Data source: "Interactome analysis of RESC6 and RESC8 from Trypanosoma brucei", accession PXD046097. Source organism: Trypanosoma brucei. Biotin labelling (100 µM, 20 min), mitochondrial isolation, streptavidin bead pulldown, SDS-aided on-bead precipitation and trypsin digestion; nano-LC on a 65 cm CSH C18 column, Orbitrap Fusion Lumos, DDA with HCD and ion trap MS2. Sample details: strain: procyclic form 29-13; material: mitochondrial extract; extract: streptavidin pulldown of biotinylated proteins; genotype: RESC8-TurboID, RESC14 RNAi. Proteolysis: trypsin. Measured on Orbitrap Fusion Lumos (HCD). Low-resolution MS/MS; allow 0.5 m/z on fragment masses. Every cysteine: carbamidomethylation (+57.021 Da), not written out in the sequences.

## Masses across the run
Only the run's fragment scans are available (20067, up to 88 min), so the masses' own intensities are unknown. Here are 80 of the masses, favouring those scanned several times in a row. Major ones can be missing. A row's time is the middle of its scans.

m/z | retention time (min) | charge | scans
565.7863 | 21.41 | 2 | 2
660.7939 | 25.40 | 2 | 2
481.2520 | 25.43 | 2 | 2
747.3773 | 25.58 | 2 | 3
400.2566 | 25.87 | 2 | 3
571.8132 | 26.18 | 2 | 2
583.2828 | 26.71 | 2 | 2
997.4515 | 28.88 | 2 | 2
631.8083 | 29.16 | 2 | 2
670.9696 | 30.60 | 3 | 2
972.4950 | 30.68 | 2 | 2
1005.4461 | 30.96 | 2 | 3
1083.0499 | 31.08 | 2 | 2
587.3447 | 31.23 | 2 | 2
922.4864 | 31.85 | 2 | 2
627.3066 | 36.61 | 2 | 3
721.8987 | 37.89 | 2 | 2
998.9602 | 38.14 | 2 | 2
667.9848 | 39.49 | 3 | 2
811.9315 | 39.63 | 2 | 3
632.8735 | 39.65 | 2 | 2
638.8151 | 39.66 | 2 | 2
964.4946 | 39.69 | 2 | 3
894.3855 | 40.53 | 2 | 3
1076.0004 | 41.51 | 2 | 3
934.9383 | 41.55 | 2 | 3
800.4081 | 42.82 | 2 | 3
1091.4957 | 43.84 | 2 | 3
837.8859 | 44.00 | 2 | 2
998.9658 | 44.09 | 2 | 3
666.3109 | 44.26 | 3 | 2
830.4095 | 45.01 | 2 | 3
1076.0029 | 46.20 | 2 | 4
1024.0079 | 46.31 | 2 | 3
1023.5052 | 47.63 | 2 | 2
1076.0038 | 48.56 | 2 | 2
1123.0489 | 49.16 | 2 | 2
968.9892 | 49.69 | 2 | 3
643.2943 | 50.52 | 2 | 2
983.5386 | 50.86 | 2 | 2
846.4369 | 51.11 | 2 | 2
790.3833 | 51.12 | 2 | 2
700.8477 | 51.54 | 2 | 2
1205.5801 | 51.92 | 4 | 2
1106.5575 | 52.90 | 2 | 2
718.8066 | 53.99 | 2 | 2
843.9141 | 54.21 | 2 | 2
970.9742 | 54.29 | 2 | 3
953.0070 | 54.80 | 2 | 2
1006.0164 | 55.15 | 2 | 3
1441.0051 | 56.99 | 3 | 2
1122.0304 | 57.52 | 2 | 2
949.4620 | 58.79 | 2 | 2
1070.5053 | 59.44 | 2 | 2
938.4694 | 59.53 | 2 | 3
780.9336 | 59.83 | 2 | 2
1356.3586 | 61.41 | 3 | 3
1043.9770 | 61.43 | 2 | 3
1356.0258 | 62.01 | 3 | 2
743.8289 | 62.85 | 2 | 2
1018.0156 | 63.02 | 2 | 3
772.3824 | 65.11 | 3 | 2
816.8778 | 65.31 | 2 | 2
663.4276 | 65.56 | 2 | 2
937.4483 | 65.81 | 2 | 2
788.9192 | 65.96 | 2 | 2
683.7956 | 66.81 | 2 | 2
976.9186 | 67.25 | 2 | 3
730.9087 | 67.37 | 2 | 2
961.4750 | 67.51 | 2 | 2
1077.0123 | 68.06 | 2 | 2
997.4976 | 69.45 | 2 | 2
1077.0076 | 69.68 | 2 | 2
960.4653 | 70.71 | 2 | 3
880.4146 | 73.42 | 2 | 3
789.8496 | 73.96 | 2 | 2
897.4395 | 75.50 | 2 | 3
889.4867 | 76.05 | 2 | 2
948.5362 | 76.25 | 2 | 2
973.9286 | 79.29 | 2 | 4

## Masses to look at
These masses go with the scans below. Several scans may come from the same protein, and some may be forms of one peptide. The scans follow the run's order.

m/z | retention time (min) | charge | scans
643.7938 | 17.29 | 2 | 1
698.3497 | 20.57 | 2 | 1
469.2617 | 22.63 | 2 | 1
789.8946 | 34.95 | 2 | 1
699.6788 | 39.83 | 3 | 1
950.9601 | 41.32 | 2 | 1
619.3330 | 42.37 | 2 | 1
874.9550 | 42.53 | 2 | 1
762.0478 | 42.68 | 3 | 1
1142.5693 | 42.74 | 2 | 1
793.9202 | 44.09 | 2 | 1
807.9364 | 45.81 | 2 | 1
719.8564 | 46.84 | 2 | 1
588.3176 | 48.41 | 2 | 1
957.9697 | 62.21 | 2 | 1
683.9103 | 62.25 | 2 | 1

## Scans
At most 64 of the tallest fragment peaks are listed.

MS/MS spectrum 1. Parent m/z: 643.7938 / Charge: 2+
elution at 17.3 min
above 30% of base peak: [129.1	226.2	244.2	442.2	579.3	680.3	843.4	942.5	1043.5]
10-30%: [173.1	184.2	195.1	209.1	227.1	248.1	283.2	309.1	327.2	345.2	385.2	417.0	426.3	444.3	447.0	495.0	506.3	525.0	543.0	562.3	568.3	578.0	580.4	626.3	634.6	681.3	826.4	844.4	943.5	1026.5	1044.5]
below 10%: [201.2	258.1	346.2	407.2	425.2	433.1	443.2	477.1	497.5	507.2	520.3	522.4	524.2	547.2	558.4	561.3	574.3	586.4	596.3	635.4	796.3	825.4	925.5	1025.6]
Matched peaks:
ion	m/z
y2	248.1
y3	385.2
y4	442.2
y5	579.3
y6	680.3
y7	843.4
y8	942.5
y9	1043.5
y9^2	522.4
y10^2	586.4
b2	244.2
b3	345.2
b4	444.3
b9^2	520.3
y4-NH3	425.2
y5-H2O	561.3
y5-NH3	562.3
y7-NH3	826.4
y9-NH3	1026.5
b2-H2O	226.2
b3-H2O	327.2
b4-H2O	426.3
y4 M+1	443.2
y5 M+1	580.4
y6 M+1	681.3
y7 M+1	844.4
y8 M+1	943.5
y9 M+1	1044.5
Assignment: DKTVYTHGHND
Certainty: very strong
Close rivals: none in contention
Protein: Uncharacterized protein (Tb11.01.2920, Q383G5)

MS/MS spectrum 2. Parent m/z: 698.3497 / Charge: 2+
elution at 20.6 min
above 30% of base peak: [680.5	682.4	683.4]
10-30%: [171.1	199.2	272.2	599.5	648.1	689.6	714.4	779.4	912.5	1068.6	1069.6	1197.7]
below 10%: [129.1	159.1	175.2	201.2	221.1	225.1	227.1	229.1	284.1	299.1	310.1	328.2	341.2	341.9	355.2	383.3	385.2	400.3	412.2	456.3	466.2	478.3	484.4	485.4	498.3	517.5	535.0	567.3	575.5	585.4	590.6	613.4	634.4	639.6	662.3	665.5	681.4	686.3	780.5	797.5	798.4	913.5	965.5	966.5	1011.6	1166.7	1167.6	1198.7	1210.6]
Matched peaks:
ion	m/z
y1	175.2
y2	272.2
y3	400.3
y5	585.4
y6	682.4
y6^2	341.9
y7	797.5
y8	912.5
y9	1011.6
y10	1068.6
y10^2	535.0
y11	1197.7
y11^2	599.5
y12^2	648.1
b2	199.2
b3	328.2
b4	385.2
b5	484.4
b7	714.4
y3-NH3	383.3
y6-NH3	665.5
y7-H2O	779.4
b3-H2O	310.1
b5-H2O	466.2
a2	171.1
a5	456.3
a7	686.3
p-H2O^2	689.6
y6 M+1	683.4
y7 M+1	798.4
y8 M+1	913.5
y10 M+1	1069.6
y11 M+1	1198.7
Assignment: TPEGVDDPGQKPR
Certainty: very strong
Close rivals: none in contention
Protein: NADH dehydrogenase subunit NI8M (Tb11.01.8630, Q380Z9)

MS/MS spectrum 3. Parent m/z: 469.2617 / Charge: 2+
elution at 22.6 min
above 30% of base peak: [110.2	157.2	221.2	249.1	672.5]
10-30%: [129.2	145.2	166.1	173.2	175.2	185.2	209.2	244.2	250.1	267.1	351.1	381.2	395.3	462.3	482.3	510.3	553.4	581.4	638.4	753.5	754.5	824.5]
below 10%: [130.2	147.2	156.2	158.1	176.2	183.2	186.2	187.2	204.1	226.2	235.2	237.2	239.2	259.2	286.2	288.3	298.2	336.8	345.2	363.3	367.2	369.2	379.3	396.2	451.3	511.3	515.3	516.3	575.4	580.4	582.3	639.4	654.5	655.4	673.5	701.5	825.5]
Matched peaks:
ion	m/z
y1	147.2
y2	244.2
y3	381.2
y5	581.4
y6	638.4
y7	753.5
y8	824.5
b2	185.2
y1-H2O	129.2
y2-H2O	226.2
y3-H2O	363.3
a2	157.2
imm. H	110.2
y5 M+1	582.3
y6 M+1	639.4
y7 M+1	754.5
y8 M+1	825.5
Assignment: LADGSLHPK
Certainty: very strong
Close rivals: none in contention
Protein: Uncharacterized protein (Tb07.5F10.840, Q57UM3)

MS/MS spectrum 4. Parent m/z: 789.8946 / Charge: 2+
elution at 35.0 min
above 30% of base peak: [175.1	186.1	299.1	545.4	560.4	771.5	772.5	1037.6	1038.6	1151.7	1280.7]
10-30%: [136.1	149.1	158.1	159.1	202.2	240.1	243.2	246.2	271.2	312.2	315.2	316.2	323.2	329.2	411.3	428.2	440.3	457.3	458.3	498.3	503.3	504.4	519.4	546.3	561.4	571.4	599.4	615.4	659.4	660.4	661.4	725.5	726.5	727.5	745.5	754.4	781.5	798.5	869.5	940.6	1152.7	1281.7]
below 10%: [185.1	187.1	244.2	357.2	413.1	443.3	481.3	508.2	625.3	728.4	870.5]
Matched peaks:
ion	m/z
y1	175.1
y2	312.2
y3	498.3
y4	599.4
y5	727.5
y6	798.5
y7	869.5
y8	940.6
y9	1037.6
y9^2	519.4
y10	1151.7
y11	1280.7
b2	186.1
b3	299.1
b4	428.2
y3-NH3	481.3
b4-NH3	411.3
a3	271.2
a2 or y1-NH3	158.1
imm. W	159.1
y5 M+1	728.4
y7 M+1	870.5
y9 M+1	1038.6
y10 M+1	1152.7
y11 M+1	1281.7
Assignment: NALENPAAAQTWHR
Certainty: very strong
Close rivals: none in contention
Protein: Cytochrome oxidase assembly protein, putative (Tb11.01.3780, Q382Y6)

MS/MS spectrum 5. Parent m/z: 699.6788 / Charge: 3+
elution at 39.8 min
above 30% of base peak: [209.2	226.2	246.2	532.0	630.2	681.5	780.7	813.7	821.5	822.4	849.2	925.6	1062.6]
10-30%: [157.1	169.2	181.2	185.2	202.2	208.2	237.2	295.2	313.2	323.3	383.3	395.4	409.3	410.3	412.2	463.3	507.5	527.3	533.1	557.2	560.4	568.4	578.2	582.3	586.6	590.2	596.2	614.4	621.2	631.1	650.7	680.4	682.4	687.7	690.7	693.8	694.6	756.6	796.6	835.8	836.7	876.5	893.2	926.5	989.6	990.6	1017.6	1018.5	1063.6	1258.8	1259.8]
Matched peaks:
ion	m/z
y2	246.2
y3	383.3
y5	568.4
y6	681.5
y7	796.6
y8	925.6
y8^2	463.3
y9	1062.6
y9^2	532.0
y11	1258.8
y11^2	630.2
y12^2	687.7
y13^2	780.7
y15^2	893.2
b2	226.2
b3	313.2
b4	410.3
b2-H2O	208.2
b2-NH3	209.2
b3-H2O	295.2
b7-H2O	821.5
b9-H2O	1017.6
b13-H2O^2	756.6
b14-H2O^2	813.7
b15-H2O^2	849.2
p-H2O^3	693.8
b9-H2O M+1	1018.5
y9 M+1	1063.6
y11 M+1	1259.8
Assignment: QPSPQWDPVHEDINAHVK
Certainty: very strong
Close rivals: none in contention
Protein: Uncharacterized protein (Tb08.26A17.130, Q57XF5)

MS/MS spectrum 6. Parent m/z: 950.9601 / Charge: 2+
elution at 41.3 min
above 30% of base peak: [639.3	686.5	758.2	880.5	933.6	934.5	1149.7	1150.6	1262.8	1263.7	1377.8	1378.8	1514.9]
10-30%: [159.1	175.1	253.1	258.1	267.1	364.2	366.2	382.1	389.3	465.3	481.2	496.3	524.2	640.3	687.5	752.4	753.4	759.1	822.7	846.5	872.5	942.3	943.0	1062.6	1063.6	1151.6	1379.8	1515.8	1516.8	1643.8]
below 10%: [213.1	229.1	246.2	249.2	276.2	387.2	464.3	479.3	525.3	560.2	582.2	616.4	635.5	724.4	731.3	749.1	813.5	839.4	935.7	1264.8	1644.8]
Matched peaks:
ion	m/z
y1	175.1
y2	276.2
y3	389.3
y6	686.5
y7	846.5
y8	933.6
y9	1062.6
y10	1149.7
y11	1262.8
y12	1377.8
y13	1514.9
y13^2	758.2
y14	1643.8
y14^2	822.7
b2	159.1
b3	258.1
b4	387.2
b5	524.2
b6	639.3
b7	752.4
b8	839.4
y13-H2O^2	749.1
a5	496.3
a7	724.4
b15^2 or y14-H2O^2	813.5
p-H2O^2	942.3
b5 M+1	525.3
b6 M+1	640.3
y6 M+1	687.5
b7 M+1	753.4
y8 M+1	934.5
y9 M+1	1063.6
y10 M+1	1150.6
y11 M+1	1263.7
y12 M+1	1378.8
y13 M+1	1515.8
y14 M+1	1644.8
Assignment: SAVEHDISESCPSLLTR
Certainty: very strong
Close rivals: none in contention
Protein: Uncharacterized protein (Tb07.5F10.840, Q57UM3)

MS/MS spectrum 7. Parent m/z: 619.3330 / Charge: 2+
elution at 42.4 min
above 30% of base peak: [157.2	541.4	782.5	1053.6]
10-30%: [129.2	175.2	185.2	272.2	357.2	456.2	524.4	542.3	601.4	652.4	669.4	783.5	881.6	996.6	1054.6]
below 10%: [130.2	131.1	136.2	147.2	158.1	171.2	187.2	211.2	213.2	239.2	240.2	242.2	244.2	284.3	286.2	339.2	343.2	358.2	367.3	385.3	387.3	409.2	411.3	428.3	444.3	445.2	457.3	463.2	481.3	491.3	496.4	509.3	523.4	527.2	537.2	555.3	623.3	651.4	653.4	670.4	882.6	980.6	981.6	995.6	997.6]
Matched peaks:
ion	m/z
y1	175.2
y3	387.3
y4	444.3
y5	541.4
y6	669.4
y7	782.5
y8	881.6
y9	996.6
y10	1053.6
b2	185.2
b3	242.2
b4	357.2
b5	456.2
y2-H2O	272.2
y5-H2O	523.4
y5-NH3	524.4
y6-H2O	651.4
y6-NH3	652.4
b4-H2O	339.2
a2	157.2
a5	428.3
b4 M+1	358.2
b5 M+1	457.3
y5 M+1	542.3
y6-NH3 M+1	653.4
y6 M+1	670.4
y7 M+1	783.5
y8 M+1	882.6
y9 M+1	997.6
y10 M+1	1054.6
Assignment: ALGDVLQPGPDR
Certainty: very strong
Close rivals: none in contention
Protein: Uncharacterized protein (Tb07.5F10.840, Q57UM3)

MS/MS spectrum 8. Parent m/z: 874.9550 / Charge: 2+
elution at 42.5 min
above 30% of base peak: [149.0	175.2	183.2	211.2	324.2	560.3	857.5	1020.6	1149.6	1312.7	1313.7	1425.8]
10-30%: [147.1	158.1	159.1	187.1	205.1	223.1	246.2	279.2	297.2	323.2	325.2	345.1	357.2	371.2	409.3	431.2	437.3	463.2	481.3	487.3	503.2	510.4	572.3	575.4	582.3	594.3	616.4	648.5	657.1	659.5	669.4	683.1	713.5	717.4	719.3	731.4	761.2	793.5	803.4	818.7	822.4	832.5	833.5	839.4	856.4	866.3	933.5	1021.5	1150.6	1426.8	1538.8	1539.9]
Matched peaks:
ion	m/z
y1	175.2
y3	431.2
y4	594.3
y5	731.4
y6	832.5
y7	933.5
y8	1020.6
y9	1149.6
y9^2	575.4
y10	1312.7
y10^2	657.1
y11	1425.8
y12	1538.8
y13^2	818.7
b2	211.2
b3	324.2
b4	437.3
y1-NH3	158.1
a2	183.2
a4	409.3
y11^2 or y5-H2O	713.5
p-H2O^2	866.3
y6 M+1	833.5
y8 M+1	1021.5
y9 M+1	1150.6
y10 M+1	1313.7
y11 M+1	1426.8
y12 M+1	1539.9
Assignment: LPLIYESTTHYQQR
Certainty: very strong
Close rivals: none in contention
Protein: Uncharacterized protein (Tb11.02.5460, Q384Q9)

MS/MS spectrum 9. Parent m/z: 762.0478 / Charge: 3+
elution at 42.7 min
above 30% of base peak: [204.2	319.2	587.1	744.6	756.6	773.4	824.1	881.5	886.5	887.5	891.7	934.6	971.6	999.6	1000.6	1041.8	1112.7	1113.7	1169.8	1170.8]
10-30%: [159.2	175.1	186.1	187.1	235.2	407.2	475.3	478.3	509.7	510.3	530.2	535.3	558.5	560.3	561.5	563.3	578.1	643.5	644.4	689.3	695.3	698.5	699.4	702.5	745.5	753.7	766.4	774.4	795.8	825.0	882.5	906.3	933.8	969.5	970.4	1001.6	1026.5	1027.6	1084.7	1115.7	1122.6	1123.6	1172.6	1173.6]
Matched peaks:
ion	m/z
y2	204.2
y3	319.2
y5	475.3
y7	695.3
y8	766.4
y9	881.5
y11	1115.7
y11^2	558.5
y12	1172.6
y12^2	587.1
y13^2	643.5
b6	644.4
b7	773.4
b8	886.5
b9	999.6
b10	1112.7
b11	1169.8
b13^2	702.5
b15^2	795.8
b16^2	824.1
a2	159.2
a9	971.6
a10	1084.7
b7 M+1	774.4
y9 M+1	882.5
b8 M+1	887.5
b9 M+1	1000.6
b10 M+1	1113.7
b11 M+1	1170.8
y12 M+1	1173.6
Assignment: SVGREDELLIGPHDAGYGVDGK
Certainty: very strong
Close rivals: none in contention
Protein: P27 protein (Tb11.0400, Q4FKG8)

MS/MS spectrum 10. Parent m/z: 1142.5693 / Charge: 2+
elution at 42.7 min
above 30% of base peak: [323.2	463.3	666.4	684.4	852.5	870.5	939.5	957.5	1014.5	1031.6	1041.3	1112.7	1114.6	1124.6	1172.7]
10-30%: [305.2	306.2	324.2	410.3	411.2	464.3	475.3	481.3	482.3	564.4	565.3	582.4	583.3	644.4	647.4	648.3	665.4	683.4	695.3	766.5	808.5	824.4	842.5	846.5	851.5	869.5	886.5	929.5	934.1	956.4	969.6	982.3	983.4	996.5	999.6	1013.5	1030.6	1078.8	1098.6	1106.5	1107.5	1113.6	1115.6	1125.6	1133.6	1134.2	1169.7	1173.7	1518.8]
The same neutral mass as scan 9, in a different charge state and at about the same time. Shared peaks include that scan's b8, b9, b10, b11, y5, y7, y8 and y12.
Matched peaks:
ion	m/z
y5	475.3
y7	695.3
y8	766.5
y12	1172.7
b6	644.4
b8	886.5
b9	999.6
b10	1112.7
b11	1169.7
b14	1518.8
b20^2	1041.3
y11-NH3	1098.6
b8-NH3	869.5
b18^2 or y18-H2O^2	934.1
p-H2O^2	1133.6
b10 M+1	1113.6
y12 M+1	1173.7
Assignment: SVGREDELLIGPHDAGYGVDGK
Certainty: very strong
Close rivals: none in contention
Protein: P27 protein (Tb11.0400, Q4FKG8)

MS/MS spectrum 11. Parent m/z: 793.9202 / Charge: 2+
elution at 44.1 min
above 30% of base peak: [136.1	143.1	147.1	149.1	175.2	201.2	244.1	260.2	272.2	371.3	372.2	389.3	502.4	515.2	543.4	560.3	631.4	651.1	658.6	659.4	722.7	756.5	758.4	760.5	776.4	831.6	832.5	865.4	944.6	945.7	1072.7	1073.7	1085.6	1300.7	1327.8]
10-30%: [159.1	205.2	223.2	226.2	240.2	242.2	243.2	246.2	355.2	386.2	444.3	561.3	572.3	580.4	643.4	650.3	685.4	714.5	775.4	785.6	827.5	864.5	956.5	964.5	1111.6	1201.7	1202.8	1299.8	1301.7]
Matched peaks:
ion	m/z
y1	147.1
y2	260.2
y3	389.3
y4	502.4
y5	631.4
y6	760.5
y7	831.6
y8	944.6
y9	1072.7
y10	1201.7
y11^2	658.6
y13^2	758.4
b2	143.1
b3	272.2
b4	386.2
b5	515.2
b6	643.4
b7	756.5
b8	827.5
b9	956.5
b10	1085.6
b10^2	543.4
b12	1327.8
y2-H2O	242.2
y2-NH3	243.2
a3	244.1
y7 M+1	832.5
y8 M+1	945.7
y9 M+1	1073.7
Assignment: AAENEKLAEELELK
Certainty: very strong
Close rivals: none in contention
Protein: Flagellar attachment zone protein 1 (FAZ1, Q585H6)

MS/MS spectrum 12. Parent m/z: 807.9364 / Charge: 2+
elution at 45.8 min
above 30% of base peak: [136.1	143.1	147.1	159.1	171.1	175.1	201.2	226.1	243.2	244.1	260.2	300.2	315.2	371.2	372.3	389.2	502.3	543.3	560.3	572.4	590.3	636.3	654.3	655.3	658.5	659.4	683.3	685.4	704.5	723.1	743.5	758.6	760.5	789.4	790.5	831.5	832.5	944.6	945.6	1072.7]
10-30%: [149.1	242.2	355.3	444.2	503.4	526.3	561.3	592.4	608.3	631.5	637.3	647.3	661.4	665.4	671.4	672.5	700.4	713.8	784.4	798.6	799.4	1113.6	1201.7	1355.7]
Matched peaks:
ion	m/z
y1	147.1
y2	260.2
y3	389.2
y4	502.3
y5	631.5
y6	760.5
y7	831.5
y8	944.6
y9	1072.7
y10	1201.7
y11^2	658.5
y12^2	723.1
y13^2	758.6
b2	171.1
b3	300.2
b5	543.3
b6	671.4
b7	784.4
b10	1113.6
b12	1355.7
y2-H2O	242.2
y10-H2O^2	592.4
b5-NH3	526.3
a2	143.1
y7 M+1	832.5
y8 M+1	945.6
Assignment: VAENEKLAEELELK
Certainty: very strong
Close rivals: none in contention
Protein: Flagellar attachment zone protein 1 (FAZ1, Q585H6)

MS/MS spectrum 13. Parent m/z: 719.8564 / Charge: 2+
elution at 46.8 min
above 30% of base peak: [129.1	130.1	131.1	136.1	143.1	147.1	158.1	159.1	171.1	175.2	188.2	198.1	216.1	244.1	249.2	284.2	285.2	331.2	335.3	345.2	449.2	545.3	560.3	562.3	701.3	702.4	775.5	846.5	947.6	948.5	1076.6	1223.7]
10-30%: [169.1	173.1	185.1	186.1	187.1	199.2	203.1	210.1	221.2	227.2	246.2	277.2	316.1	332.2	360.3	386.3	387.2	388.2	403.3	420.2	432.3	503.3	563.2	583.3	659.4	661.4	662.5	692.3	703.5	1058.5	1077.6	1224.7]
Matched peaks:
ion	m/z
y1	147.1
y3	335.3
y4	449.2
y5	562.3
y6	661.4
y6^2	331.2
y7	775.5
y7^2	388.2
y8	846.5
y9	947.6
y10	1076.6
y11	1223.7
b2	216.1
y1-H2O	129.1
y4-NH3	432.3
y10-H2O	1058.5
b2-H2O	198.1
b3-H2O	345.2
a2	188.2
y5 M+1	563.2
y9 M+1	948.5
y10 M+1	1077.6
y11 M+1	1224.7
Assignment: NTFETANVINGMK
Certainty: very strong
Close rivals: none in contention
Protein: 60S ribosomal protein L17, putative (Tb10.61.2090, Q385T6)

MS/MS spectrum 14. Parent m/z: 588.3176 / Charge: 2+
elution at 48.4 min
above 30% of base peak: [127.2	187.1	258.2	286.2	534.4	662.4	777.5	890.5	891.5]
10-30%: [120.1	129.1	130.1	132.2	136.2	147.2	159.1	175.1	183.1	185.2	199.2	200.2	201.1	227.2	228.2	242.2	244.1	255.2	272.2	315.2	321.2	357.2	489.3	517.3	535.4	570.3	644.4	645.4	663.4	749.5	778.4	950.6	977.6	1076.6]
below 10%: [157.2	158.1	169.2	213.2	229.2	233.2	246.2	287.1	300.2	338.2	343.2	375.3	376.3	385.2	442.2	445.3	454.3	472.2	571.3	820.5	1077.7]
Matched peaks:
ion	m/z
y1	175.1
y2	338.2
y4	534.4
y5	662.4
y6	777.5
y7	890.5
y8	1076.6
b2	286.2
y1-H2O	157.2
y2-NH3	321.2
y4-NH3	517.3
y5-NH3	645.4
b7-H2O	820.5
a2	258.2
imm. Y	136.2
imm. W	159.1
y4 M+1	535.4
y5 M+1	663.4
y6 M+1	778.4
y7 M+1	891.5
y8 M+1	1077.7
Assignment: VWLDQPVYR
Certainty: very strong
Close rivals: none in contention
Protein: P27 protein (Tb11.0400, Q4FKG8)

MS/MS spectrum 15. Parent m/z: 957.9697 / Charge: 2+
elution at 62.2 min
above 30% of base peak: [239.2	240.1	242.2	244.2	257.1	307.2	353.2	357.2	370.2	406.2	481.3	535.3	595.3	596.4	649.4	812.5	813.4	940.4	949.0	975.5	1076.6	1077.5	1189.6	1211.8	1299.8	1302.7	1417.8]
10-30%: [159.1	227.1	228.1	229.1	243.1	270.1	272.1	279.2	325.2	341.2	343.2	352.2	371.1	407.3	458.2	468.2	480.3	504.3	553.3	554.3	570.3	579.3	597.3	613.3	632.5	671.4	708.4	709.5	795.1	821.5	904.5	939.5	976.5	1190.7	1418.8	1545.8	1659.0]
Matched peaks:
ion	m/z
y2	307.2
y3	406.2
y4	535.3
y5	649.4
y6	812.5
y7	975.5
y8	1076.6
y9	1189.6
y10	1302.7
y11	1417.8
y12	1545.8
y13	1659.0
b2	257.1
b3	370.2
b5	613.3
b2-H2O	239.2
b2-NH3	240.1
b3-H2O	352.2
b3-NH3	353.2
b4-H2O	480.3
b4-NH3	481.3
b5-NH3	596.4
b6-H2O	708.4
b7-H2O	821.5
a2	229.1
b5-H2O or y9^2	595.3
b6-NH3 or y11^2	709.5
p-H2O^2	949.0
b5-NH3 M+1	597.3
y6 M+1	813.4
y7 M+1	976.5
y8 M+1	1077.5
y9 M+1	1190.7
y11 M+1	1418.8
Assignment: QQLQDLLTYYNEVCK
Certainty: very strong
Close rivals: none in contention
Protein: Uncharacterized protein (Tb07.5F10.840, Q57UM3)

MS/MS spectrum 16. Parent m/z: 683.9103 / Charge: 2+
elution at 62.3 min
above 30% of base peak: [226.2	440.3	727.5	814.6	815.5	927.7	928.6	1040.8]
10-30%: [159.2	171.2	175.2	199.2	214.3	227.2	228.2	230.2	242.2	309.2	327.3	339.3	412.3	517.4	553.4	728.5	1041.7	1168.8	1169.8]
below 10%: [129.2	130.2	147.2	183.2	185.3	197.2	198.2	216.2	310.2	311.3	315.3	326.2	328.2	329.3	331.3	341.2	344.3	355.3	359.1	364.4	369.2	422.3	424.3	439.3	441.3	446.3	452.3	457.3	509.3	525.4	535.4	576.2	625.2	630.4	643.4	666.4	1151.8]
Matched peaks:
ion	m/z
y1	175.2
y4	446.3
y5	517.4
y6	630.4
y7	727.5
y7^2	364.4
y8	814.6
y9	927.7
y10	1040.8
y11	1168.8
b2	199.2
b3	327.3
b4	440.3
b5	553.4
y11-NH3	1151.8
b3-H2O	309.2
b4-H2O	422.3
b5-H2O	535.4
a2	171.2
a4	412.3
a5	525.4
b4 M+1	441.3
y7 M+1	728.5
y8 M+1	815.5
y9 M+1	928.6
y10 M+1	1041.7
y11 M+1	1169.8
Assignment: TPQLLSPLASALR
Certainty: very strong
Close rivals: none in contention
Protein: Uncharacterized protein (Tb07.5F10.840, Q57UM3)

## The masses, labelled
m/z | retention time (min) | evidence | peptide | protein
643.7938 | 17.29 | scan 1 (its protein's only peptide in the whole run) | DKTVYTHGHND | Uncharacterized protein (Q383G5) (rests on one peptide)
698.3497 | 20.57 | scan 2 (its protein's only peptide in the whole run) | TPEGVDDPGQKPR | NADH dehydrogenase subunit NI8M (Q380Z9) (rests on one peptide)
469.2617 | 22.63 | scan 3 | LADGSLHPK | Tb07.5F10.840
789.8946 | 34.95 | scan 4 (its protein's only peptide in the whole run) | NALENPAAAQTWHR | Cytochrome oxidase assembly protein, putative (Q382Y6) (rests on one peptide)
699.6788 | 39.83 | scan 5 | QPSPQWDPVHEDINAHVK | Tb08.26A17.130
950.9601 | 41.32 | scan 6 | SAVEHDISESCPSLLTR | Tb07.5F10.840
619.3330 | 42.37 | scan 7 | ALGDVLQPGPDR | Tb07.5F10.840
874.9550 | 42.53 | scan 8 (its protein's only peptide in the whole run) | LPLIYESTTHYQQR | Uncharacterized protein (Q384Q9) (rests on one peptide)
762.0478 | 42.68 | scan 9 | SVGREDELLIGPHDAGYGVDGK | P27 protein (Q4FKG8)
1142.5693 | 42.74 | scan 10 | SVGREDELLIGPHDAGYGVDGK | P27 protein (Q4FKG8)
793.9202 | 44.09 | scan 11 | AAENEKLAEELELK | FAZ1
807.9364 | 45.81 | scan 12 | VAENEKLAEELELK | FAZ1
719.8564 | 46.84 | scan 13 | NTFETANVINGMK | 60S ribosomal protein L17, putative (Q385T6)
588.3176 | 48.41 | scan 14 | VWLDQPVYR | P27 protein (Q4FKG8)
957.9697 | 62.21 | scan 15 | QQLQDLLTYYNEVCK | Tb07.5F10.840
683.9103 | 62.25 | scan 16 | TPQLLSPLASALR | Tb07.5F10.840

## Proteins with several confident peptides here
- Scans 3, 6, 7, 15 and 16: 5 peptides of Uncharacterized protein (Tb07.5F10.840, Q57UM3). These scans cover residues 445-461, 813-824, 855-869, 876-888 and 1087-1095 of its 1452 residues.
- Scans 9, 10 and 14: 2 peptides of P27 protein (Tb11.0400, Q4FKG8). These scans cover residues 153-161 and 195-216 of its 241 residues.
- Scans 11 and 12: 2 peptides of Flagellar attachment zone protein 1 (FAZ1, Q585H6). These scans cover residues 1018-1031 and 1046-1059 of its 1692 residues.